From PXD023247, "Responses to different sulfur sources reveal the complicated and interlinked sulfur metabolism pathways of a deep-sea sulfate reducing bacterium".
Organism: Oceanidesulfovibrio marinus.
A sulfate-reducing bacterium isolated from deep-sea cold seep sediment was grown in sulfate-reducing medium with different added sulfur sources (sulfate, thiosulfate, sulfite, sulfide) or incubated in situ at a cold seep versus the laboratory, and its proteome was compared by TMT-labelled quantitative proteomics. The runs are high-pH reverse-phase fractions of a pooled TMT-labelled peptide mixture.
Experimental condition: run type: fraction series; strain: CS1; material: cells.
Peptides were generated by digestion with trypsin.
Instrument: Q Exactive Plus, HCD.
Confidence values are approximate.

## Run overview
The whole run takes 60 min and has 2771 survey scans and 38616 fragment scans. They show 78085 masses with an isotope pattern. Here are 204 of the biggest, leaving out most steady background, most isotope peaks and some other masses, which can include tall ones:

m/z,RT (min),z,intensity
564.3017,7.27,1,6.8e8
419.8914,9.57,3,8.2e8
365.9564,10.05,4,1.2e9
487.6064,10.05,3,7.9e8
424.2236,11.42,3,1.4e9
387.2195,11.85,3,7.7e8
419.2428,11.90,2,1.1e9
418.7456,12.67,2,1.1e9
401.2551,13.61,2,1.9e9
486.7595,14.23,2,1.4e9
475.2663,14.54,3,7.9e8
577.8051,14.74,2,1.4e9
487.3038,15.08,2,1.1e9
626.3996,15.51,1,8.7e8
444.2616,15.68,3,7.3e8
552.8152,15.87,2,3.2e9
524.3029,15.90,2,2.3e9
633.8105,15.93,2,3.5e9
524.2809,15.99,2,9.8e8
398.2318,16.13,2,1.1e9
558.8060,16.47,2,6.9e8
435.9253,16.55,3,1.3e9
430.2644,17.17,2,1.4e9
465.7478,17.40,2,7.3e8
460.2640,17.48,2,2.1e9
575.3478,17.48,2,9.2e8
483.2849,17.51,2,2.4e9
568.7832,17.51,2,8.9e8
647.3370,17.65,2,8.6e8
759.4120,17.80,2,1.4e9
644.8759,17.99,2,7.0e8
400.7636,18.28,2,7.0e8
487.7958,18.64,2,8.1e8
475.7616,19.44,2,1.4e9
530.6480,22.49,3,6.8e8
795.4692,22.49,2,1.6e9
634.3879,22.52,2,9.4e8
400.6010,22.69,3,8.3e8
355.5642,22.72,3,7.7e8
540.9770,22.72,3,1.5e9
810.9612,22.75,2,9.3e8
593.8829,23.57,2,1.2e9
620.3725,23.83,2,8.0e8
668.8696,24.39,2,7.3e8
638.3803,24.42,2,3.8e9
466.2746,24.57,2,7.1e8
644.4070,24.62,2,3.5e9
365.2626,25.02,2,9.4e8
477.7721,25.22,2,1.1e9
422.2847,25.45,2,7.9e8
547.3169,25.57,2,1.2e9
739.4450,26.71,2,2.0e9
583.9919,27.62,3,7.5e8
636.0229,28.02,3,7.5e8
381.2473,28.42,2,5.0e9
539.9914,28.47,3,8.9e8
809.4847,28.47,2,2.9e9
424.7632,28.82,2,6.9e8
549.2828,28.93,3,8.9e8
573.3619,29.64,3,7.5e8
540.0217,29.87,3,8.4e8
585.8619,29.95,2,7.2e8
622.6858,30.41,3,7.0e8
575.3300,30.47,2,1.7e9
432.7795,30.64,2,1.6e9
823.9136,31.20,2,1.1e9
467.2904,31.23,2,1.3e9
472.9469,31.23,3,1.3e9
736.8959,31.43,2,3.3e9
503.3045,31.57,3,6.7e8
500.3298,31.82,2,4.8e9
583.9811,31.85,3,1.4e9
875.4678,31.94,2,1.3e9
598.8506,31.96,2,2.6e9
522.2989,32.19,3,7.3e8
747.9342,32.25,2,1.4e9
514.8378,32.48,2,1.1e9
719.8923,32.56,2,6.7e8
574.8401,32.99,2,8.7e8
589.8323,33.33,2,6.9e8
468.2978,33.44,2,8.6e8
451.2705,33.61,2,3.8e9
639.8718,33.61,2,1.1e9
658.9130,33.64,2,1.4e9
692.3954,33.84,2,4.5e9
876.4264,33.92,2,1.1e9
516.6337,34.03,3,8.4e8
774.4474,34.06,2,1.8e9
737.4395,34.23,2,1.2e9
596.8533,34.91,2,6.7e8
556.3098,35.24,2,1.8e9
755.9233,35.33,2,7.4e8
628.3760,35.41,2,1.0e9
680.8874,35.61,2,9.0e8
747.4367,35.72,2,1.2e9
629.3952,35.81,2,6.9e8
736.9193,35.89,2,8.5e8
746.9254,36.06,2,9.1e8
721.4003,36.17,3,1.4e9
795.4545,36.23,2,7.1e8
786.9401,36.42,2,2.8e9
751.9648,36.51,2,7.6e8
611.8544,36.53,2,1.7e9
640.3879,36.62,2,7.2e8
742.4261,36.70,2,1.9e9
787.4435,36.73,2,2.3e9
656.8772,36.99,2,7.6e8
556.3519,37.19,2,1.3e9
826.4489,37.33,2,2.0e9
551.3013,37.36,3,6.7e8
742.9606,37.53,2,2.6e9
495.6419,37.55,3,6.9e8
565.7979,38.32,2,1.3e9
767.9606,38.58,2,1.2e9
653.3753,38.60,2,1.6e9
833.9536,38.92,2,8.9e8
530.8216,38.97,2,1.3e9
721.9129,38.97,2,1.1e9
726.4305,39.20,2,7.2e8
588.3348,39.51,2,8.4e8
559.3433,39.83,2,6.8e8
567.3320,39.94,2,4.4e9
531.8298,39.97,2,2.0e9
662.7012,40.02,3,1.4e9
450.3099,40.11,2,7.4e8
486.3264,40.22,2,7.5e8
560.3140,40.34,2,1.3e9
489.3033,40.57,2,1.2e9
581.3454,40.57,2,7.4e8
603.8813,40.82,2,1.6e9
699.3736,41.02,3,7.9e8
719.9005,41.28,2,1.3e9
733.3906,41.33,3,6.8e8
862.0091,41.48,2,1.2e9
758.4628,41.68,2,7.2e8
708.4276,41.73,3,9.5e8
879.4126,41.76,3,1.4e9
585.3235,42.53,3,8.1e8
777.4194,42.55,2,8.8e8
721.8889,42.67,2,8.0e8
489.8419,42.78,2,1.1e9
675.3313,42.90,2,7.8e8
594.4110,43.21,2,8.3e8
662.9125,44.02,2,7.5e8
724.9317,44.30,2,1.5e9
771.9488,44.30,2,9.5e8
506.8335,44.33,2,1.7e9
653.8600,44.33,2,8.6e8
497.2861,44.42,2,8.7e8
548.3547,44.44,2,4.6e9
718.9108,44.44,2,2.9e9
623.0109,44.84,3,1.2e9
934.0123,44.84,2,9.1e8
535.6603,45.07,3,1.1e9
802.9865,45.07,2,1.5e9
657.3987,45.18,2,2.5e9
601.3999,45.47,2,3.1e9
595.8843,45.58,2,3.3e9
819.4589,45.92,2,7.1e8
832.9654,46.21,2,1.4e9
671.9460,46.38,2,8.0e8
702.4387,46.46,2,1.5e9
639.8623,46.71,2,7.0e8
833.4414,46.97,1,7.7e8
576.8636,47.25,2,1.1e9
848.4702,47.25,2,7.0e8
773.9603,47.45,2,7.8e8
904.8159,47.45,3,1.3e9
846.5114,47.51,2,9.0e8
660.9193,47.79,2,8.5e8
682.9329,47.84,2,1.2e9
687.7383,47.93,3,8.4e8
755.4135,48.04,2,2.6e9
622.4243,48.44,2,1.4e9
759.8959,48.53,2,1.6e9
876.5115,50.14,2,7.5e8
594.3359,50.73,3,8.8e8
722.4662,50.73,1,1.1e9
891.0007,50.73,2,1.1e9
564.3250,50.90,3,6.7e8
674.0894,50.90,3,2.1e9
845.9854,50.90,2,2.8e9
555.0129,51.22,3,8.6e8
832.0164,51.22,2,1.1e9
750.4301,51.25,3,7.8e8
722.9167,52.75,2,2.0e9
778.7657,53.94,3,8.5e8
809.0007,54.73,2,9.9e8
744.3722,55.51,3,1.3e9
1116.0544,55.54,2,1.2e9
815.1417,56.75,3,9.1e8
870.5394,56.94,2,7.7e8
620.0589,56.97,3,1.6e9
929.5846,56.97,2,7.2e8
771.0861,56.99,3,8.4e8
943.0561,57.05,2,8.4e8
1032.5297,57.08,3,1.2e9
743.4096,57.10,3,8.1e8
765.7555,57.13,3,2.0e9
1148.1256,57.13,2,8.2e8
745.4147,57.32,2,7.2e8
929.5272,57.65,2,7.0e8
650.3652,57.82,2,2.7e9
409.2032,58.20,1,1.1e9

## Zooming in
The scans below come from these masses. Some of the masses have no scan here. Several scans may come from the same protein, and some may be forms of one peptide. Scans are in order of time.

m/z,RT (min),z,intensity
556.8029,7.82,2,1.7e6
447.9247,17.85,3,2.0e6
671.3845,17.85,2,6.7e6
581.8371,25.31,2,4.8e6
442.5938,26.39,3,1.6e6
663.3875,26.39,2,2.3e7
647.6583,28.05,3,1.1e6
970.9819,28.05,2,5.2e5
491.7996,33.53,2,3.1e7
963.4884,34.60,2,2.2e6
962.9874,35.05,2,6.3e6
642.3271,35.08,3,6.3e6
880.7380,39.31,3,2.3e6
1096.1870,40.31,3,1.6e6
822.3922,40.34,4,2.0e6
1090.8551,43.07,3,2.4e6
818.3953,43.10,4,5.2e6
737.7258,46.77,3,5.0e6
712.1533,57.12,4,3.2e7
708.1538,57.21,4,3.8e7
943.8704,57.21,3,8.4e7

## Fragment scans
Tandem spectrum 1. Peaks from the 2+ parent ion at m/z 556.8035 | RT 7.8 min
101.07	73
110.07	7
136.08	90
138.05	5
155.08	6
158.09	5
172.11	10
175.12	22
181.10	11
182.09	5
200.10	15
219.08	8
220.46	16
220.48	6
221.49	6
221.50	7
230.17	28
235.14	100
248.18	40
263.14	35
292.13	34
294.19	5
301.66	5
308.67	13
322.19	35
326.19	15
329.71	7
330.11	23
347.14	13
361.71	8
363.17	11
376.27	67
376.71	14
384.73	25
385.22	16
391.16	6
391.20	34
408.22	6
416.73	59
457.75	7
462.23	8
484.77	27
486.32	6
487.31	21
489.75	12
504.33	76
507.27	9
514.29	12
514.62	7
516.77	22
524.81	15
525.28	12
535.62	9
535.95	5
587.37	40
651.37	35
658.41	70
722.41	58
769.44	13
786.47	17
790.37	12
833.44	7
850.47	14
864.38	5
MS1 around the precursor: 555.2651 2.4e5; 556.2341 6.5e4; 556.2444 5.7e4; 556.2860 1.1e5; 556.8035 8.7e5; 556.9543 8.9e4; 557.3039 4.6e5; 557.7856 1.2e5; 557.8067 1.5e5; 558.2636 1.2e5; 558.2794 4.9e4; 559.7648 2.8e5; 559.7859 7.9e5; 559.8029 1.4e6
Likeliest peptide: VYQAM(ox)QK(tmt) [99%]
Peak labels:
101.07	73	immonium Q
110.07	7	none
136.08	90	immonium Y
138.05	5	none
155.08	6	none
158.09	5	none
172.11	10	none
175.12	22	none
181.10	11	none
182.09	5	none
200.10	15	none
219.08	8	none
220.46	16	none
220.48	6	none
221.49	6	none
221.50	7	none
230.17	28	whole tag
235.14	100	a2
248.18	40	none
263.14	35	b2
292.13	34	none
294.19	5	none
301.66	5	none
308.67	13	none
322.19	35	none
326.19	15	none
329.71	7	y4-CH4SO++
330.11	23	none
347.14	13	int. QAM(ox)
361.71	8	y4++
363.17	11	int. YQA
376.27	67	y1
376.71	14	none
384.73	25	none
385.22	16	none
391.16	6	none
391.20	34	b3
408.22	6	none
416.73	59	none
457.75	7	none
462.23	8	b4
484.77	27	none
486.32	6	y2-H2O
487.31	21	y2-NH3
489.75	12	none
504.33	76	y2
507.27	9	y6++
514.29	12	none
514.62	7	none
516.77	22	none
524.81	15	precursor-CH4SO++
525.28	12	none
535.62	9	none
535.95	5	none
587.37	40	y3-CH4SO
651.37	35	y3
658.41	70	y4-CH4SO
722.41	58	y4
769.44	13	none
786.47	17	y5-CH4SO
790.37	12	none
833.44	7	y5-NH3
850.47	14	y5
864.38	5	none

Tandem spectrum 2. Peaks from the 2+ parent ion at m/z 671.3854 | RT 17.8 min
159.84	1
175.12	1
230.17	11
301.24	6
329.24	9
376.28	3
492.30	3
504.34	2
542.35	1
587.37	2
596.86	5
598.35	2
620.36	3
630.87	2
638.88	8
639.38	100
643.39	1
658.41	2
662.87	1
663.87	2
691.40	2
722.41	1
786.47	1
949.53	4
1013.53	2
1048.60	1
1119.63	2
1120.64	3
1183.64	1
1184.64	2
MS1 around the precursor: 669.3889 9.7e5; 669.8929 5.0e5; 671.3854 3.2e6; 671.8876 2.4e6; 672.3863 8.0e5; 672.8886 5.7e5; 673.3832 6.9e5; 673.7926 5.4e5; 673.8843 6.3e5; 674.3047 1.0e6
Compared with scan 1, the neutral mass is about 229.16 Da heavier. Recurring here: scan 1's y1, y2 and y4. Moved by the same mass: scan 1's b2 to 492.30, b3 to 620.36, b4 to 691.40.
Likeliest peptide: (tmt)-VYQAM(ox)QK(tmt) [99%]
Peak labels:
159.84	1	none
175.12	1	none
230.17	11	whole tag
301.24	6	a1
329.24	9	b1
376.28	3	y1
492.30	3	b2
504.34	2	y2
542.35	1	none
587.37	2	y3-CH4SO
596.86	5	none
598.35	2	none
620.36	3	b3
630.87	2	none
638.88	8	none
639.38	100	precursor-CH4SO++
643.39	1	none
658.41	2	y4-CH4SO
662.87	1	precursor-NH3++
663.87	2	none
691.40	2	b4
722.41	1	y4
786.47	1	y5-CH4SO
949.53	4	y6-CH4SO
1013.53	2	y6
1048.60	1	none
1119.63	2	none
1120.64	3	none
1183.64	1	none
1184.64	2	none

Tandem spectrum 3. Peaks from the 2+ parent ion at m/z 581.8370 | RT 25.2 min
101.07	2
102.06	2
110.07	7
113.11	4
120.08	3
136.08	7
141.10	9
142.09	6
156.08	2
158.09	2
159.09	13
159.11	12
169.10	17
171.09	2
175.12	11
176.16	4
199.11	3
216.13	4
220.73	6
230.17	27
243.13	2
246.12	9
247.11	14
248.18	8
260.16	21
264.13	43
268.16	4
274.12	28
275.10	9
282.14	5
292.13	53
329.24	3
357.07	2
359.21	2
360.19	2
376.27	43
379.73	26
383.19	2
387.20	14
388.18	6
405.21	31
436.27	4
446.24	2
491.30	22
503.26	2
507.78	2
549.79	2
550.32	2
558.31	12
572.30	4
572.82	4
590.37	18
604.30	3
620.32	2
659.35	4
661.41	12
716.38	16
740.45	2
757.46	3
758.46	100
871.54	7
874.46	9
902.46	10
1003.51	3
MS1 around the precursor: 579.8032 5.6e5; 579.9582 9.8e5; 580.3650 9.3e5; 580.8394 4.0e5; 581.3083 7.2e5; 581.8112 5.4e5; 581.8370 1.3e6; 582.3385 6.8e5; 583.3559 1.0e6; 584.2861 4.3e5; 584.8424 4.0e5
Likeliest peptide: QYIPAVDK(tmt) [99%]
Peak labels:
101.07	2	a1
102.06	2	none
110.07	7	none
113.11	4	none
120.08	3	none
136.08	7	immonium Y
141.10	9	int. PA-CO
142.09	6	none
156.08	2	none
158.09	2	none
159.09	13	none
159.11	12	none
169.10	17	int. PA
171.09	2	none
175.12	11	none
176.16	4	none
199.11	3	none
216.13	4	none
220.73	6	none
230.17	27	whole tag
243.13	2	none
246.12	9	none
247.11	14	none
248.18	8	none
260.16	21	none
264.13	43	a2
268.16	4	int. PAV
274.12	28	b2-H2O
275.10	9	b2-NH3
282.14	5	none
292.13	53	b2
329.24	3	none
357.07	2	none
359.21	2	none
360.19	2	none
376.27	43	y1
379.73	26	y5++
383.19	2	int. PAVD
387.20	14	b3-H2O
388.18	6	b3-NH3
405.21	31	b3
436.27	4	y6++
446.24	2	none
491.30	22	y2
503.26	2	none
507.78	2	none
549.79	2	none
550.32	2	none
558.31	12	none
572.30	4	none
572.82	4	precursor-H2O++
590.37	18	y3
604.30	3	none
620.32	2	none
659.35	4	none
661.41	12	y4
716.38	16	none
740.45	2	y5-H2O
757.46	3	none
758.46	100	y5
871.54	7	y6
874.46	9	none
902.46	10	none
1003.51	3	none

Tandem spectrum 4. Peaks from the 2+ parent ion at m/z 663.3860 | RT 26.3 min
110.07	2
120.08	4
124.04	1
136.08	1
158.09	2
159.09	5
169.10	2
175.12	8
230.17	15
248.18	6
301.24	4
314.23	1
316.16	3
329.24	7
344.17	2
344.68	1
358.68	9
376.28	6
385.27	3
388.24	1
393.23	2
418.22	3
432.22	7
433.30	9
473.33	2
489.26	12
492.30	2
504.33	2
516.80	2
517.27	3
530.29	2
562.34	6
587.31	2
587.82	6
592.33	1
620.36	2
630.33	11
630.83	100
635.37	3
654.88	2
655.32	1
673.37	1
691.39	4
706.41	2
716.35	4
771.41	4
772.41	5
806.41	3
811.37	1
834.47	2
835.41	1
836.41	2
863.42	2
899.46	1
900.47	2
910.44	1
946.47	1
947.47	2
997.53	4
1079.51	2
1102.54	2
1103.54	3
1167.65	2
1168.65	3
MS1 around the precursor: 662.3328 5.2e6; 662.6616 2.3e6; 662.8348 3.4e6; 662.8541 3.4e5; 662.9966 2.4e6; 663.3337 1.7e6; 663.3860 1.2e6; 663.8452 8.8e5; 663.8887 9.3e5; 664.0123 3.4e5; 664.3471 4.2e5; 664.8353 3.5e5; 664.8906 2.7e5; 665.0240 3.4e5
Compared with scan 2, this peptide measures about 16.00 Da lighter. Shared peaks include that scan's b1, b2, b3, y1 and y2. Shifted by that mass: that scan's y4 to 706.41, y6 to 997.53.
Likeliest peptide: (tmt)-VYQAMQK(tmt) [90%]
Peak labels:
110.07	2	none
120.08	4	none
124.04	1	none
136.08	1	immonium Y
158.09	2	none
159.09	5	none
169.10	2	none
175.12	8	none
230.17	15	whole tag
248.18	6	none
301.24	4	a1
314.23	1	none
316.16	3	none
329.24	7	b1
344.17	2	none
344.68	1	none
358.68	9	none
376.28	6	y1
385.27	3	none
388.24	1	none
393.23	2	none
418.22	3	none
432.22	7	none
433.30	9	none
473.33	2	none
489.26	12	none
492.30	2	b2
504.33	2	y2
516.80	2	none
517.27	3	none
530.29	2	none
562.34	6	none
587.31	2	none
587.82	6	none
592.33	1	none
620.36	2	b3
630.33	11	none
630.83	100	none
635.37	3	y3
654.88	2	none
655.32	1	none
673.37	1	none
691.39	4	none
706.41	2	y4
716.35	4	none
771.41	4	none
772.41	5	none
806.41	3	none
811.37	1	none
834.47	2	y5
835.41	1	none
836.41	2	none
863.42	2	none
899.46	1	none
900.47	2	none
910.44	1	none
946.47	1	none
947.47	2	none
997.53	4	y6
1079.51	2	none
1102.54	2	none
1103.54	3	none
1167.65	2	none
1168.65	3	none
Looks chimeric with: (tmt)-YHGEFLGM(ox)DEEGK(tmt)/3 at m/z 662.66, with 433.30: y2, 530.29: b2, 562.34: y3, 587.31: b3, 716.35: b4, 806.41: y5, 863.42: b5

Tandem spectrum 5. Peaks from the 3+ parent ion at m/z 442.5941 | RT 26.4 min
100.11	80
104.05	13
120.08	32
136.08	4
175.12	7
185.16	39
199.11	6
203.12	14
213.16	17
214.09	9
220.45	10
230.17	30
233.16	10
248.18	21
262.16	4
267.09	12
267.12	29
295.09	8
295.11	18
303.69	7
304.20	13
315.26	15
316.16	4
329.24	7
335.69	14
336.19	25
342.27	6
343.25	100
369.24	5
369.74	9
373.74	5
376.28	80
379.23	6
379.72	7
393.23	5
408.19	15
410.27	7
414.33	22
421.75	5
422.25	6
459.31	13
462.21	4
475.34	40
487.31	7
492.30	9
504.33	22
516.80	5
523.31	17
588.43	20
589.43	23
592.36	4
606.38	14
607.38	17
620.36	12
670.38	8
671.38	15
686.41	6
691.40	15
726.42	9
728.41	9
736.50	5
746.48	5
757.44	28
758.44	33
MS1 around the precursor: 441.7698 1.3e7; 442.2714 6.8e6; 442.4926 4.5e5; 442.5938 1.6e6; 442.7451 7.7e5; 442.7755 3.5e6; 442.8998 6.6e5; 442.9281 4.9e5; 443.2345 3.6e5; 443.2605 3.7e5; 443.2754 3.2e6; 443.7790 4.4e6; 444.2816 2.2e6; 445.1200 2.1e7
The same neutral mass as scan 4, at another charge and at about the same time. Recurring here: that scan's b1, b2, b3, y1 and y2.
Likeliest peptide: (tmt)-VYQAMQK(tmt) [98%]
Peak labels:
100.11	80	none
104.05	13	immonium M
120.08	32	none
136.08	4	immonium Y
175.12	7	none
185.16	39	none
199.11	6	none
203.12	14	none
213.16	17	none
214.09	9	none
220.45	10	none
230.17	30	whole tag
233.16	10	none
248.18	21	none
262.16	4	none
267.09	12	none
267.12	29	none
295.09	8	none
295.11	18	none
303.69	7	none
304.20	13	none
315.26	15	none
316.16	4	none
329.24	7	b1
335.69	14	none
336.19	25	none
342.27	6	none
343.25	100	none
369.24	5	none
369.74	9	none
373.74	5	none
376.28	80	y1
379.23	6	none
379.72	7	none
393.23	5	none
408.19	15	none
410.27	7	none
414.33	22	none
421.75	5	none
422.25	6	none
459.31	13	none
462.21	4	none
475.34	40	none
487.31	7	y2-NH3
492.30	9	b2
504.33	22	y2
516.80	5	none
523.31	17	none
588.43	20	none
589.43	23	none
592.36	4	a3
606.38	14	none
607.38	17	none
620.36	12	b3
670.38	8	none
671.38	15	none
686.41	6	none
691.40	15	b4
726.42	9	none
728.41	9	none
736.50	5	none
746.48	5	none
757.44	28	none
758.44	33	none

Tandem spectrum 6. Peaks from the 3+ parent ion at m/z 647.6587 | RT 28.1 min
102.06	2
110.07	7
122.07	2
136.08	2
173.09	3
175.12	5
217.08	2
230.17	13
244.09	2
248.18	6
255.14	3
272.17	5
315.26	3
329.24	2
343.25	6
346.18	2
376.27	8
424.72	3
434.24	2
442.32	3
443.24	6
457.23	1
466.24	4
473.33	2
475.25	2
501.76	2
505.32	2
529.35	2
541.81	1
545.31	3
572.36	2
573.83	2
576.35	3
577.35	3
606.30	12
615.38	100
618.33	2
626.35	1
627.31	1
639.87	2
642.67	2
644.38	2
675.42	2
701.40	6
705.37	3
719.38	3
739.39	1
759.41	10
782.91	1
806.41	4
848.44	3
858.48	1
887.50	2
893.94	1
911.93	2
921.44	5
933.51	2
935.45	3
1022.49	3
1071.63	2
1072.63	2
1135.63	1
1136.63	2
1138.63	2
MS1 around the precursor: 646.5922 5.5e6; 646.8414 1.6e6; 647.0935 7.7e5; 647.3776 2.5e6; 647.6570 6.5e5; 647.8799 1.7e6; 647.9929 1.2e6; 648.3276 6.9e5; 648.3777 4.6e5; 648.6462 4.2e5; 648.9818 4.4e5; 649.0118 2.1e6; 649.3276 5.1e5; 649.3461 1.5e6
Likeliest peptide: (tmt)-VLSGN(deam)M(ox)TADTVYGNPR [95%]
Peak labels:
102.06	2	none
110.07	7	none
122.07	2	none
136.08	2	immonium Y
173.09	3	none
175.12	5	y1
217.08	2	none
230.17	13	whole tag
244.09	2	none
248.18	6	none
255.14	3	y2-NH3
272.17	5	y2
315.26	3	none
329.24	2	b1
343.25	6	none
346.18	2	none
376.27	8	none
424.72	3	none
434.24	2	none
442.32	3	b2
443.24	6	y4
457.23	1	none
466.24	4	none
473.33	2	none
475.25	2	none
501.76	2	none
505.32	2	none
529.35	2	b3
541.81	1	none
545.31	3	none
572.36	2	none
573.83	2	none
576.35	3	none
577.35	3	none
606.30	12	y5
615.38	100	none
618.33	2	none
626.35	1	none
627.31	1	none
639.87	2	none
642.67	2	none
644.38	2	none
675.42	2	none
701.40	6	b5
705.37	3	y6
719.38	3	none
739.39	1	none
759.41	10	none
782.91	1	none
806.41	4	y7
848.44	3	b6
858.48	1	none
887.50	2	none
893.94	1	none
911.93	2	none
921.44	5	y8
933.51	2	none
935.45	3	none
1022.49	3	none
1071.63	2	none
1072.63	2	none
1135.63	1	none
1136.63	2	none
1138.63	2	none

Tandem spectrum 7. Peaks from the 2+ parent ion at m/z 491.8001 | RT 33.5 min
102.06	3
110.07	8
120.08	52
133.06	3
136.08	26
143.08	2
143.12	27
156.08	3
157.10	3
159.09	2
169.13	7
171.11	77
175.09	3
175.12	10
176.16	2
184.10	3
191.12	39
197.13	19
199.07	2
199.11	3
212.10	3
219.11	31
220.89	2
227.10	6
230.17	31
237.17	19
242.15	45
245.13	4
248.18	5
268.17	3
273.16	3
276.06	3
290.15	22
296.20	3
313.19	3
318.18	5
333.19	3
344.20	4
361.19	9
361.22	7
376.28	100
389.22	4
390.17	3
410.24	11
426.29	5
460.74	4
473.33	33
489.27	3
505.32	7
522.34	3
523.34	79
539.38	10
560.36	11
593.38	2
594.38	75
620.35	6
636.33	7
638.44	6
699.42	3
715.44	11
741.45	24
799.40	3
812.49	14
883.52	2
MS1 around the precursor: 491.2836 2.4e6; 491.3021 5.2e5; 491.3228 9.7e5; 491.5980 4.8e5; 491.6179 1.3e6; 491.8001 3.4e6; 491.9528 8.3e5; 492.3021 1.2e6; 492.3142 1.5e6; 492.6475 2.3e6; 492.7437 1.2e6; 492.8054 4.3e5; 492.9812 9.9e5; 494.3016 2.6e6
Likeliest peptide: VAAFAFK(tmt) [99%]
Peak labels:
102.06	3	none
110.07	8	none
120.08	52	immonium F
133.06	3	none
136.08	26	none
143.08	2	int. AA
143.12	27	a2
156.08	3	none
157.10	3	none
159.09	2	none
169.13	7	none
171.11	77	b2
175.09	3	none
175.12	10	none
176.16	2	none
184.10	3	none
191.12	39	int. AF-CO
197.13	19	none
199.07	2	none
199.11	3	none
212.10	3	none
219.11	31	int. AF
220.89	2	none
227.10	6	none
230.17	31	whole tag
237.17	19	none
242.15	45	b3
245.13	4	none
248.18	5	none
268.17	3	none
273.16	3	none
276.06	3	none
290.15	22	int. AAF
296.20	3	none
313.19	3	none
318.18	5	none
333.19	3	none
344.20	4	none
361.19	9	int. AAFA
361.22	7	a4
376.28	100	y1
389.22	4	b4
390.17	3	none
410.24	11	none
426.29	5	none
460.74	4	none
473.33	33	none
489.27	3	none
505.32	7	none
522.34	3	none
523.34	79	y2
539.38	10	none
560.36	11	none
593.38	2	none
594.38	75	y3
620.35	6	none
636.33	7	none
638.44	6	none
699.42	3	none
715.44	11	none
741.45	24	y4
799.40	3	none
812.49	14	y5
883.52	2	y6

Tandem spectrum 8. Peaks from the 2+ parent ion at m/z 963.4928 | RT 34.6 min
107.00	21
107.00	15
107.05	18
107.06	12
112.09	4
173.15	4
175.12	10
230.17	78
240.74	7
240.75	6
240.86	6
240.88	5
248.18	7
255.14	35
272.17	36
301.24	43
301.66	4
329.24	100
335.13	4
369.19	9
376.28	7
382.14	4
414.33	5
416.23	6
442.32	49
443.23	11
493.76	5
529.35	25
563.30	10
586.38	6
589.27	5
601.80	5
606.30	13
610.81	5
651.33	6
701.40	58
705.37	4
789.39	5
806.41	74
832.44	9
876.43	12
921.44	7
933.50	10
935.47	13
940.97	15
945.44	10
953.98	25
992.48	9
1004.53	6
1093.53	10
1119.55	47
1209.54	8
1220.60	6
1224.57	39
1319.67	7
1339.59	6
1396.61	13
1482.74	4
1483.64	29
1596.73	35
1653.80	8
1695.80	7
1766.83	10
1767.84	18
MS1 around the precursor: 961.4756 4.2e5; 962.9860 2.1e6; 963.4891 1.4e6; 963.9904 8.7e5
Likeliest peptide: (tmt)-VLSGN(deam)MTADTVYGNPR as its M+1 isotope [90%]
Peak labels:
107.00	21	none
107.00	15	none
107.05	18	none
107.06	12	none
112.09	4	immonium R-NH3
173.15	4	none
175.12	10	y1
230.17	78	whole tag
240.74	7	none
240.75	6	none
240.86	6	none
240.88	5	none
248.18	7	none
255.14	35	y2-NH3
272.17	36	y2
301.24	43	a1
301.66	4	none
329.24	100	b1
335.13	4	int. YGN
369.19	9	y3-NH3
376.28	7	none
382.14	4	none
414.33	5	a2
416.23	6	none
442.32	49	b2
443.23	11	y4
493.76	5	none
529.35	25	b3
563.30	10	none
586.38	6	b4
589.27	5	y5-NH3
601.80	5	none
606.30	13	y5
610.81	5	none
651.33	6	none
701.40	58	b5
705.37	4	y6
789.39	5	y7-NH3
806.41	74	y7
832.44	9	b6
876.43	12	none
921.44	7	y8
933.50	10	b7
935.47	13	none
940.97	15	none
945.44	10	none
953.98	25	precursor-H2O++
992.48	9	y9
1004.53	6	b8
1093.53	10	y10
1119.55	47	b9
1209.54	8	none
1220.60	6	b10
1224.57	39	y11
1319.67	7	b11
1339.59	6	y12
1396.61	13	y13
1482.74	4	b12
1483.64	29	y14
1596.73	35	y15
1653.80	8	b14
1695.80	7	none
1766.83	10	none
1767.84	18	none

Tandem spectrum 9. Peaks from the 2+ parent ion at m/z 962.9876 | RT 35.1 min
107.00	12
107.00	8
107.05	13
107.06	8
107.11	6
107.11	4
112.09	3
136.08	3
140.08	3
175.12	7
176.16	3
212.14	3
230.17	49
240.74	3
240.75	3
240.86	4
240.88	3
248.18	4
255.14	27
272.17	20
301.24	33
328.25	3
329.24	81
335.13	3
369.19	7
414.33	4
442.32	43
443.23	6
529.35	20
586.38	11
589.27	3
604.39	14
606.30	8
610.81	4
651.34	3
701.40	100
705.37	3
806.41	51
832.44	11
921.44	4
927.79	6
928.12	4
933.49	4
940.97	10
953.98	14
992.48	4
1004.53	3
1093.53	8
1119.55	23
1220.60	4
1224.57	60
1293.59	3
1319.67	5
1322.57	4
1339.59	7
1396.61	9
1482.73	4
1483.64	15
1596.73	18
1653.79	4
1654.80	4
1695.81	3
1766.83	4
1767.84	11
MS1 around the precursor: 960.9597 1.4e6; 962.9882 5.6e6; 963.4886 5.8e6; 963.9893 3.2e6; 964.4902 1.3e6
Relative to scan 6, the neutral mass is about 15.99 Da lighter. Shared peaks include that scan's b5, y1, y2, y4, y5, y6, y7 and y8. Moved by the same mass: that scan's b6 to 832.44.
Likeliest peptide: (tmt)-VLSGN(deam)MTADTVYGNPR [99%]
Peak labels:
107.00	12	none
107.00	8	none
107.05	13	none
107.06	8	none
107.11	6	none
107.11	4	none
112.09	3	immonium R-NH3
136.08	3	immonium Y
140.08	3	none
175.12	7	y1
176.16	3	none
212.14	3	none
230.17	49	whole tag
240.74	3	none
240.75	3	none
240.86	4	none
240.88	3	none
248.18	4	none
255.14	27	y2-NH3
272.17	20	y2
301.24	33	a1
328.25	3	none
329.24	81	b1
335.13	3	int. YGN
369.19	7	y3-NH3
414.33	4	a2
442.32	43	b2
443.23	6	y4
529.35	20	b3
586.38	11	b4
589.27	3	y5-NH3
604.39	14	none
606.30	8	y5
610.81	4	none
651.34	3	none
701.40	100	b5
705.37	3	y6
806.41	51	y7
832.44	11	b6
921.44	4	y8
927.79	6	none
928.12	4	none
933.49	4	b7
940.97	10	none
953.98	14	precursor-H2O++
992.48	4	y9
1004.53	3	b8
1093.53	8	y10
1119.55	23	b9
1220.60	4	b10
1224.57	60	y11
1293.59	3	none
1319.67	5	b11
1322.57	4	y12-NH3
1339.59	7	y12
1396.61	9	y13
1482.73	4	b12
1483.64	15	y14
1596.73	18	y15
1653.79	4	b14
1654.80	4	b14 isotope
1695.81	3	none
1766.83	4	none
1767.84	11	none

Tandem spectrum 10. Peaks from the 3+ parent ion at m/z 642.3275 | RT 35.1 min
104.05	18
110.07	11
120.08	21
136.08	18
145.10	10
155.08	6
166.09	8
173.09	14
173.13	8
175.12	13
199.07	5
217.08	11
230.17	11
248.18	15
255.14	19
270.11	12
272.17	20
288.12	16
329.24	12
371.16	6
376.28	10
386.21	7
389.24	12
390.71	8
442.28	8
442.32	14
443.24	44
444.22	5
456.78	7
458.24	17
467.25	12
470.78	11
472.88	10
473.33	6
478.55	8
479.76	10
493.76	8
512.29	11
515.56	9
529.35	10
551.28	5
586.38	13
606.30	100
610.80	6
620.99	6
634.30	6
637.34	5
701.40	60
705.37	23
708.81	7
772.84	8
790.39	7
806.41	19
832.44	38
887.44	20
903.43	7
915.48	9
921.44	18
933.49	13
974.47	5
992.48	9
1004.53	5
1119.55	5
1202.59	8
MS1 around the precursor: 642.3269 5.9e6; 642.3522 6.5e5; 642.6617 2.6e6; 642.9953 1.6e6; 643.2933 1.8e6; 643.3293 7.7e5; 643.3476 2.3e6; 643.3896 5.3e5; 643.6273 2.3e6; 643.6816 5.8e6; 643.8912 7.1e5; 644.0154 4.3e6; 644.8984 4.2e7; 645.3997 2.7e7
The same neutral mass as scan 9, in a different charge state and at about the same time. Shared peaks include scan 9's y1, y2, y4, y5, y6, y7, y8 and y9.
Likeliest peptide: (tmt)-VLSGN(deam)MTADTVYGNPR [99%]
Peak labels:
104.05	18	immonium M
110.07	11	none
120.08	21	none
136.08	18	immonium Y
145.10	10	int. TA-CO
155.08	6	int. TA-H2O
166.09	8	none
173.09	14	int. TA
173.13	8	none
175.12	13	y1
199.07	5	int. DT-H2O
217.08	11	int. DT
230.17	11	whole tag
248.18	15	none
255.14	19	y2-NH3
270.11	12	int. TAD-H2O
272.17	20	y2
288.12	16	int. TAD
329.24	12	b1
371.16	6	none
376.28	10	none
386.21	7	y3
389.24	12	none
390.71	8	none
442.28	8	none
442.32	14	b2
443.24	44	y4
444.22	5	none
456.78	7	none
458.24	17	none
467.25	12	none
470.78	11	none
472.88	10	none
473.33	6	none
478.55	8	none
479.76	10	none
493.76	8	none
512.29	11	none
515.56	9	none
529.35	10	b3
551.28	5	none
586.38	13	b4
606.30	100	y5
610.80	6	none
620.99	6	none
634.30	6	none
637.34	5	none
701.40	60	b5
705.37	23	y6
708.81	7	none
772.84	8	none
790.39	7	none
806.41	19	y7
832.44	38	b6
887.44	20	none
903.43	7	y8-H2O
915.48	9	b7-H2O
921.44	18	y8
933.49	13	b7
974.47	5	y9-H2O
992.48	9	y9
1004.53	5	b8
1119.55	5	b9
1202.59	8	b10-H2O

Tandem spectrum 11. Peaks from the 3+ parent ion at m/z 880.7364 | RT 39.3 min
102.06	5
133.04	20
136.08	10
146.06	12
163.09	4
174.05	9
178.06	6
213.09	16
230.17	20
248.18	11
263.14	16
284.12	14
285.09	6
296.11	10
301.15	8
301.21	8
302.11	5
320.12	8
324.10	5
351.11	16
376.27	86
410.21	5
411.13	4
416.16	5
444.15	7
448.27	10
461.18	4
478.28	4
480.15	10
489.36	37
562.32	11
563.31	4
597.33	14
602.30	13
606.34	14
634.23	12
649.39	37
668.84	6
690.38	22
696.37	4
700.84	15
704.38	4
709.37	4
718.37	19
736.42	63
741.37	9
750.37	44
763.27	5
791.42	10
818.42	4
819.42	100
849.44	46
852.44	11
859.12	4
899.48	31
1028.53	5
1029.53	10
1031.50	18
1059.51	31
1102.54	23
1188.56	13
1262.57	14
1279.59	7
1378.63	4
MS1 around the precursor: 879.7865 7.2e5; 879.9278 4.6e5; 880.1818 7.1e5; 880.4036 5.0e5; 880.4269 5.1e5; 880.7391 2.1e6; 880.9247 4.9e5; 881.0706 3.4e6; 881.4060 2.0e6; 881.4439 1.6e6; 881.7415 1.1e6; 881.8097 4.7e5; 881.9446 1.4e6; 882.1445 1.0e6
Likeliest peptide: unidentified

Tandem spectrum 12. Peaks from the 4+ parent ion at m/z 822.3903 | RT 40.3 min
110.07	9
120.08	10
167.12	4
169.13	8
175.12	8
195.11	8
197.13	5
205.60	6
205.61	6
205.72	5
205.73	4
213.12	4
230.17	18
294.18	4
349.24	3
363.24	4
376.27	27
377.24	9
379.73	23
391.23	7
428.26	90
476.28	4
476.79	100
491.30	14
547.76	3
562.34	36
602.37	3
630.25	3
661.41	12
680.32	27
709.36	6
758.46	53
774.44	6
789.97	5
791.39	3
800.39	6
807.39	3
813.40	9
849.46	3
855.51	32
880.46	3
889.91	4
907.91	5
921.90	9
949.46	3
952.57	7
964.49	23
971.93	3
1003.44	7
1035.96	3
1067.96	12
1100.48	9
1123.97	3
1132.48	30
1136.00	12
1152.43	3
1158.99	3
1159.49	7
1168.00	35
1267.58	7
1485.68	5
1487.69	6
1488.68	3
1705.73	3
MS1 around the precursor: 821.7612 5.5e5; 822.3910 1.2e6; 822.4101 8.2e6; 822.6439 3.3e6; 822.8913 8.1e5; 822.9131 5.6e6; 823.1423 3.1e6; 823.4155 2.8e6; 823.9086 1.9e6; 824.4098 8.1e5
Likeliest peptide: (tmt)-SMTGGQGTFAM(ox)EFDHYEEAPPPVADK(tmt) [95%]
Peak labels:
110.07	9	immonium H
120.08	10	immonium F
167.12	4	int. PP-CO
169.13	8	int. PV-CO
175.12	8	none
195.11	8	int. PP
197.13	5	int. PV
205.60	6	none
205.61	6	none
205.72	5	none
205.73	4	none
213.12	4	none
230.17	18	whole tag
294.18	4	int. PPV
349.24	3	none
363.24	4	none
376.27	27	y1
377.24	9	none
379.73	23	y5++
391.23	7	int. PPPV
428.26	90	y6++
476.28	4	none
476.79	100	y7++
491.30	14	y2
547.76	3	none
562.34	36	y3
602.37	3	none
630.25	3	none
661.41	12	y4
680.32	27	none
709.36	6	none
758.46	53	y5
774.44	6	none
789.97	5	none
791.39	3	b6
800.39	6	none
807.39	3	none
813.40	9	none
849.46	3	none
855.51	32	y6
880.46	3	none
889.91	4	none
907.91	5	none
921.90	9	b15++
949.46	3	b8
952.57	7	y7
964.49	23	none
971.93	3	none
1003.44	7	b16++
1035.96	3	none
1067.96	12	b17++
1100.48	9	none
1123.97	3	b18-NH3++
1132.48	30	b18++
1136.00	12	none
1152.43	3	none
1158.99	3	b19-H2O++
1159.49	7	b19-NH3++
1168.00	35	b19++
1267.58	7	none
1485.68	5	y25++
1487.69	6	none
1488.68	3	none
1705.73	3	b14
Looks chimeric with: (tmt)-FGGTSVADLTC(cam)MR/2 at m/z 822.41, with 175.12: y1, 680.32: y5, 849.46: b7, 964.49: b8, 1267.58: y12

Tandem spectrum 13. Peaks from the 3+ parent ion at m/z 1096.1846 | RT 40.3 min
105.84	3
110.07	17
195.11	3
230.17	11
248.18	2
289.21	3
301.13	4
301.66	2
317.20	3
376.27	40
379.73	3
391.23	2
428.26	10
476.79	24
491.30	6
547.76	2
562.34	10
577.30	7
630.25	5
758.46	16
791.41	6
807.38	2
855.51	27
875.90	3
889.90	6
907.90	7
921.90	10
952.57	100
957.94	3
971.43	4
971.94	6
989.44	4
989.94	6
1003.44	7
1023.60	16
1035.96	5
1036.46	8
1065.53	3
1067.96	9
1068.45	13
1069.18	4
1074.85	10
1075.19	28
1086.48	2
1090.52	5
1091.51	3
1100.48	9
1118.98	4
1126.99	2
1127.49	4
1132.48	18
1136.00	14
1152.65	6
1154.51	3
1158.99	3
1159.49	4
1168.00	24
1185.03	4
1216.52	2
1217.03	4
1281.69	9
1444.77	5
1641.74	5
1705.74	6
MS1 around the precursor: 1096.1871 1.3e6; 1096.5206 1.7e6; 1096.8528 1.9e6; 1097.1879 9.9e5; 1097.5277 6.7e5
Same neutral mass as scan 12, in a different charge state and at about the same time. A modification may sit on another residue here, which would move the fragments between the two sites. The peaks in common include scan 12's y2, y3, y5, y5++, y6, y6++, y7 and y7++.
Likeliest peptide: (tmt)-SM(ox)TGGQGTFAMEFDHYEEAPPPVADK(tmt) [95%]
Peak labels:
105.84	3	none
110.07	17	immonium H
195.11	3	int. PP
230.17	11	whole tag
248.18	2	none
289.21	3	a1
301.13	4	int. HY
301.66	2	none
317.20	3	b1
376.27	40	y1
379.73	3	y5++
391.23	2	int. PPPV
428.26	10	y6++
476.79	24	y7++
491.30	6	y2
547.76	2	none
562.34	10	y3
577.30	7	int. PPPVAD
630.25	5	none
758.46	16	y5
791.41	6	y12++
807.38	2	b6
855.51	27	y6
875.90	3	none
889.90	6	none
907.90	7	none
921.90	10	b15++
952.57	100	y7
957.94	3	none
971.43	4	none
971.94	6	none
989.44	4	none
989.94	6	none
1003.44	7	b16++
1023.60	16	y8
1035.96	5	none
1036.46	8	none
1065.53	3	none
1067.96	9	b17++
1068.45	13	b17++ isotope
1069.18	4	none
1074.85	10	precursor-CH4SO+++
1075.19	28	precursor-CH4SO+++ isotope
1086.48	2	none
1090.52	5	precursor-NH3+++
1091.51	3	none
1100.48	9	none
1118.98	4	none
1126.99	2	none
1127.49	4	none
1132.48	18	b18++
1136.00	14	none
1152.65	6	y9
1154.51	3	none
1158.99	3	b19-H2O++
1159.49	4	b19-NH3++
1168.00	24	b19++
1185.03	4	none
1216.52	2	b20++
1217.03	4	b20++ isotope
1281.69	9	y10
1444.77	5	none
1641.74	5	b14-CH4SO
1705.74	6	b14

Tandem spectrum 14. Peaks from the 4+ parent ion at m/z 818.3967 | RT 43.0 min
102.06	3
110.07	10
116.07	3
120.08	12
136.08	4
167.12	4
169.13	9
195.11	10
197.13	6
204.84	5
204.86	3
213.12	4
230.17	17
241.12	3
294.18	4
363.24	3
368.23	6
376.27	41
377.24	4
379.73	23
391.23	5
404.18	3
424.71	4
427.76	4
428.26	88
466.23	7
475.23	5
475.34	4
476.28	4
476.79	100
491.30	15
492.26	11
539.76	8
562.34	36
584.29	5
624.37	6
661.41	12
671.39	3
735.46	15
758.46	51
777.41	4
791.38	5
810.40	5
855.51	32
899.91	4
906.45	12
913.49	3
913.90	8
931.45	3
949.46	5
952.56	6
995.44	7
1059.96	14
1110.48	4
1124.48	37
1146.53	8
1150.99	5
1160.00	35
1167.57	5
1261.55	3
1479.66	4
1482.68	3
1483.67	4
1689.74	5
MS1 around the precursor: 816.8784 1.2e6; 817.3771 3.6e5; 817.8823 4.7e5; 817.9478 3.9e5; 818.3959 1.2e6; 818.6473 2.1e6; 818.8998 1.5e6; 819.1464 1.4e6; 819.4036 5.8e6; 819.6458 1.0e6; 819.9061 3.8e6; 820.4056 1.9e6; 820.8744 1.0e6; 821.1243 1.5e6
Relative to scan 13, the neutral mass is about 15.97 Da lighter. The peaks in common include that scan's y2, y3, y5, y5++, y6, y6++, y7 and y7++. Moved by the same mass, divided by the ion's charge: scan 13's b14 to 1689.74, b15++ to 913.90, b16++ to 995.44, b17++ to 1059.96, b18++ to 1124.48.
Likeliest peptide: (tmt)-SMTGGQGTFAMEFDHYEEAPPPVADK(tmt) [99%]
Peak labels:
102.06	3	immonium E
110.07	10	immonium H
116.07	3	none
120.08	12	immonium F
136.08	4	immonium Y
167.12	4	int. PP-CO
169.13	9	int. PV-CO
195.11	10	int. PP
197.13	6	int. PV
204.84	5	none
204.86	3	none
213.12	4	none
230.17	17	whole tag
241.12	3	none
294.18	4	int. PPV
363.24	3	none
368.23	6	none
376.27	41	y1
377.24	4	none
379.73	23	y5++
391.23	5	int. PPPV
404.18	3	none
424.71	4	none
427.76	4	none
428.26	88	y6++
466.23	7	none
475.23	5	none
475.34	4	none
476.28	4	none
476.79	100	y7++
491.30	15	y2
492.26	11	none
539.76	8	none
562.34	36	y3
584.29	5	none
624.37	6	none
661.41	12	y4
671.39	3	none
735.46	15	none
758.46	51	y5
777.41	4	none
791.38	5	b6
810.40	5	none
855.51	32	y6
899.91	4	none
906.45	12	none
913.49	3	none
913.90	8	b15++
931.45	3	b8-H2O
949.46	5	b8
952.56	6	y7
995.44	7	b16++
1059.96	14	b17++
1110.48	4	none
1124.48	37	b18++
1146.53	8	none
1150.99	5	b19-H2O++
1160.00	35	b19++
1167.57	5	b10
1261.55	3	none
1479.66	4	none
1482.68	3	none
1483.67	4	none
1689.74	5	b14

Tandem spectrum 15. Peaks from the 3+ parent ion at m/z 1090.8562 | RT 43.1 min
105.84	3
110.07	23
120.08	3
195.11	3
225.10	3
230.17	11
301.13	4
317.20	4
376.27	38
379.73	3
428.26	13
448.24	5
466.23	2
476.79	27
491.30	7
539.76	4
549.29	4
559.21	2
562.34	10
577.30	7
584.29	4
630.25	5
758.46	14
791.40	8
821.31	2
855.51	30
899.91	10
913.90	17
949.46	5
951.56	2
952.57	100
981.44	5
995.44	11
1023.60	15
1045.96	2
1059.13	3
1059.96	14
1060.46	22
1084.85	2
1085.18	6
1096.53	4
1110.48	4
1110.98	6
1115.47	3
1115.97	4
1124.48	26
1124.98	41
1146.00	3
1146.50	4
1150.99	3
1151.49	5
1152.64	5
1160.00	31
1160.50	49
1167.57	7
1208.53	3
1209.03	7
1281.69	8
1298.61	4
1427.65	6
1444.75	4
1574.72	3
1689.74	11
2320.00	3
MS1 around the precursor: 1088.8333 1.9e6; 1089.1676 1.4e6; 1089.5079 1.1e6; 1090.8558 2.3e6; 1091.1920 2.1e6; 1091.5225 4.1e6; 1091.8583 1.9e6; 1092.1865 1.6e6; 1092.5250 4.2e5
Same neutral mass as scan 14, in a different charge state and at about the same time. Recurring here: that scan's y2, y3, y5, y5++, y6, y6++, y7 and y7++.
Likeliest peptide: (tmt)-SMTGGQGTFAMEFDHYEEAPPPVADK(tmt) [99%]
Peak labels:
105.84	3	none
110.07	23	immonium H
120.08	3	immonium F
195.11	3	int. PP
225.10	3	none
230.17	11	whole tag
301.13	4	int. HY
317.20	4	b1
376.27	38	y1
379.73	3	y5++
428.26	13	y6++
448.24	5	b2
466.23	2	none
476.79	27	y7++
491.30	7	y2
539.76	4	none
549.29	4	b3
559.21	2	int. HYEE
562.34	10	y3
577.30	7	int. PPPVAD
584.29	4	none
630.25	5	none
758.46	14	y5
791.40	8	none
821.31	2	none
855.51	30	y6
899.91	10	none
913.90	17	b15++
949.46	5	b8
951.56	2	none
952.57	100	y7
981.44	5	none
995.44	11	b16++
1023.60	15	y8
1045.96	2	none
1059.13	3	none
1059.96	14	b17++
1060.46	22	b17++ isotope
1084.85	2	precursor-H2O+++
1085.18	6	precursor-NH3+++
1096.53	4	b9
1110.48	4	none
1110.98	6	none
1115.47	3	b18-H2O++
1115.97	4	b18-NH3++
1124.48	26	b18++
1124.98	41	b18++ isotope
1146.00	3	none
1146.50	4	none
1150.99	3	b19-H2O++
1151.49	5	b19-NH3++
1152.64	5	y9
1160.00	31	b19++
1160.50	49	b19++ isotope
1167.57	7	b10
1208.53	3	b20++
1209.03	7	b20++ isotope
1281.69	8	y10
1298.61	4	b11
1427.65	6	b12
1444.75	4	y11
1574.72	3	b13
1689.74	11	b14
2320.00	3	none

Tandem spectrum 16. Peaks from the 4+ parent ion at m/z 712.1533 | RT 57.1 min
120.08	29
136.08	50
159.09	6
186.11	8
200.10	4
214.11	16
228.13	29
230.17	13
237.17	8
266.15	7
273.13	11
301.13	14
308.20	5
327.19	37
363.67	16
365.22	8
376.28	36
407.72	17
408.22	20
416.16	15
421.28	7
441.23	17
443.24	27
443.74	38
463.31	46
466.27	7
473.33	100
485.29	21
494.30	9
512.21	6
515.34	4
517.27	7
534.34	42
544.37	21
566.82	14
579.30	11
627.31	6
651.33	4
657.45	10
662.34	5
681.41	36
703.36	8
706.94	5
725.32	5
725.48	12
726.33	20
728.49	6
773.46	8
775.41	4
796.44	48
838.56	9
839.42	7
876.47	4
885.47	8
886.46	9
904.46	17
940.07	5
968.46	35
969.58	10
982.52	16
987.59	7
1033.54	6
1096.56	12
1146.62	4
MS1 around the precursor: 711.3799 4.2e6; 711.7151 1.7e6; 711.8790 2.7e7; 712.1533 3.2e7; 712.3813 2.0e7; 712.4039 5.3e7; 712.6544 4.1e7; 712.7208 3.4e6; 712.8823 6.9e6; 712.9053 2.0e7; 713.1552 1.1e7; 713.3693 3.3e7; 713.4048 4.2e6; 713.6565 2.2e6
Likeliest peptide: (tmt)-DSFM(ox)LEPPAVTPPLITYALAPK(tmt) [90%]
Peak labels:
120.08	29	immonium F
136.08	50	immonium Y
159.09	6	none
186.11	8	none
200.10	4	none
214.11	16	none
228.13	29	none
230.17	13	whole tag
237.17	8	y2++
266.15	7	int. PPA
273.13	11	none
301.13	14	none
308.20	5	int. PPL
327.19	37	none
363.67	16	none
365.22	8	int. PPAV
376.28	36	y1
407.72	17	none
408.22	20	none
416.16	15	none
421.28	7	int. PPLI
441.23	17	none
443.24	27	none
443.74	38	none
463.31	46	none
466.27	7	int. PPAVT
473.33	100	y2
485.29	21	none
494.30	9	none
512.21	6	none
515.34	4	none
517.27	7	none
534.34	42	none
544.37	21	y3
566.82	14	none
579.30	11	b3
627.31	6	none
651.33	4	none
657.45	10	y4
662.34	5	b4-CH4SO
681.41	36	none
703.36	8	none
706.94	5	y11++
725.32	5	none
725.48	12	none
726.33	20	b4
728.49	6	y5
773.46	8	none
775.41	4	b5-CH4SO
796.44	48	none
838.56	9	none
839.42	7	b5
876.47	4	none
885.47	8	none
886.46	9	none
904.46	17	b6-CH4SO
940.07	5	none
968.46	35	b6
969.58	10	none
982.52	16	none
987.59	7	none
1033.54	6	none
1096.56	12	none
1146.62	4	none

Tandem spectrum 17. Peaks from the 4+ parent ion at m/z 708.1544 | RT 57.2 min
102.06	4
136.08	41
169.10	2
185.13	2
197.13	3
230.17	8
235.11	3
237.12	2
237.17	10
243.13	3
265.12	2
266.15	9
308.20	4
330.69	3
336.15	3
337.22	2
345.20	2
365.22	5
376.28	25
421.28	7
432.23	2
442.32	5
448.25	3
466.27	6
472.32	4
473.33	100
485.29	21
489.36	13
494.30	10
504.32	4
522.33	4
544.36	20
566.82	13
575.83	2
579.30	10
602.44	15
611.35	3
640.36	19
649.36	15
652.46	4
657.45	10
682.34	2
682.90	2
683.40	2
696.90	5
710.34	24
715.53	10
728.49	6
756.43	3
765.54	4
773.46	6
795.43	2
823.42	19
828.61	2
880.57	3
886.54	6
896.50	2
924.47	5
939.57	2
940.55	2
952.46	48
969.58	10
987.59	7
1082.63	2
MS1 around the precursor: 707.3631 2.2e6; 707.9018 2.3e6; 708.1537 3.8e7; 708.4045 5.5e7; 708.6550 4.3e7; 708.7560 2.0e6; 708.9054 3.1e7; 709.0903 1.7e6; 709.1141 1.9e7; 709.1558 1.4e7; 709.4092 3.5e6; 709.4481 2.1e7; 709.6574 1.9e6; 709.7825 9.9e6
Against scan 16, the neutral mass is about 16.00 Da lighter. Recurring here: that scan's b3, y1, y2, y2++, y3, y4 and y5. Shifted by that mass: scan 16's b4 to 710.34, b5 to 823.42, b6 to 952.46.
Likeliest peptide: (tmt)-DSFMLEPPAVTPPLITYALAPK(tmt) [99%]
Peak labels:
102.06	4	immonium E
136.08	41	immonium Y
169.10	2	int. PA
185.13	2	int. AL
197.13	3	none
230.17	8	whole tag
235.11	3	int. SF
237.12	2	int. TY-CO
237.17	10	y2++
243.13	3	int. LE
265.12	2	int. TY
266.15	9	int. PPA
308.20	4	int. PPL
330.69	3	none
336.15	3	int. TYA
337.22	2	none
345.20	2	b1
365.22	5	int. PPAV
376.28	25	y1
421.28	7	int. PPLI
432.23	2	b2
442.32	5	none
448.25	3	none
466.27	6	int. PPAVT
472.32	4	none
473.33	100	y2
485.29	21	none
489.36	13	none
494.30	10	none
504.32	4	none
522.33	4	int. PPLIT
544.36	20	y3
566.82	13	none
575.83	2	none
579.30	10	b3
602.44	15	none
611.35	3	none
640.36	19	none
649.36	15	none
652.46	4	none
657.45	10	y4
682.34	2	a4
682.90	2	none
683.40	2	none
696.90	5	none
710.34	24	b4
715.53	10	none
728.49	6	y5
756.43	3	none
765.54	4	none
773.46	6	none
795.43	2	a5
823.42	19	b5
828.61	2	none
880.57	3	none
886.54	6	none
896.50	2	none
924.47	5	a6
939.57	2	y16++
940.55	2	none
952.46	48	b6
969.58	10	none
987.59	7	none
1082.63	2	none
Looks chimeric with: (tmt)-IVPLLDSDNTLILLK(tmt)/3 at m/z 709.11, with 442.32: b2, 489.36: y2, 602.44: y3, 652.46: b4, 715.53: y4, 765.54: b5, 828.61: y5, 880.57: b6, 1082.63: b8

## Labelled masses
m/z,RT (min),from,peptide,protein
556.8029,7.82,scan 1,VYQAM(ox)QK(tmt),fusA
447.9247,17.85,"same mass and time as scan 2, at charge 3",(tmt)-VYQAM(ox)QK(tmt),fusA
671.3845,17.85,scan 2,(tmt)-VYQAM(ox)QK(tmt),fusA
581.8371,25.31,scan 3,QYIPAVDK(tmt),fusA
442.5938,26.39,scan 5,(tmt)-VYQAMQK(tmt),fusA
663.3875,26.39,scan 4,(tmt)-VYQAMQK(tmt),fusA
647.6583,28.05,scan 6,(tmt)-VLSGN(deam)M(ox)TADTVYGNPR,fusA
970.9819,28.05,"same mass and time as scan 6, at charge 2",(tmt)-VLSGN(deam)M(ox)TADTVYGNPR,fusA
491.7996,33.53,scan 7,VAAFAFK(tmt),fusA
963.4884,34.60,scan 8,(tmt)-VLSGN(deam)MTADTVYGNPR as its M+1 isotope,fusA
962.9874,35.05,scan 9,(tmt)-VLSGN(deam)MTADTVYGNPR,fusA
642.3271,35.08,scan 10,(tmt)-VLSGN(deam)MTADTVYGNPR,fusA
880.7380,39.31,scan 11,unassigned,-
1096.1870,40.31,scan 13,(tmt)-SM(ox)TGGQGTFAMEFDHYEEAPPPVADK(tmt),fusA
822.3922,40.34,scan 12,(tmt)-SMTGGQGTFAM(ox)EFDHYEEAPPPVADK(tmt),fusA
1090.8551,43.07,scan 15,(tmt)-SMTGGQGTFAMEFDHYEEAPPPVADK(tmt),fusA
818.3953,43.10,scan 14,(tmt)-SMTGGQGTFAMEFDHYEEAPPPVADK(tmt),fusA
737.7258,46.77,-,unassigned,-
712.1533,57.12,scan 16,(tmt)-DSFM(ox)LEPPAVTPPLITYALAPK(tmt),fusA
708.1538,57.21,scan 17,(tmt)-DSFMLEPPAVTPPLITYALAPK(tmt),fusA
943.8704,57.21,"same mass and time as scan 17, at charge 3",(tmt)-DSFMLEPPAVTPPLITYALAPK(tmt),fusA

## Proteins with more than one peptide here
- Scans 1, 2, 3, 4, 5, 6, 7, 8, 9, 10, 12, 13, 14, 15, 16 and 17: 6 peptides of Elongation factor G (fusA, A0A6P1ZPD8). These scans cover residues 299-305, 320-335, 385-406, 414-420, 527-534 and 651-676 of its 686 residues.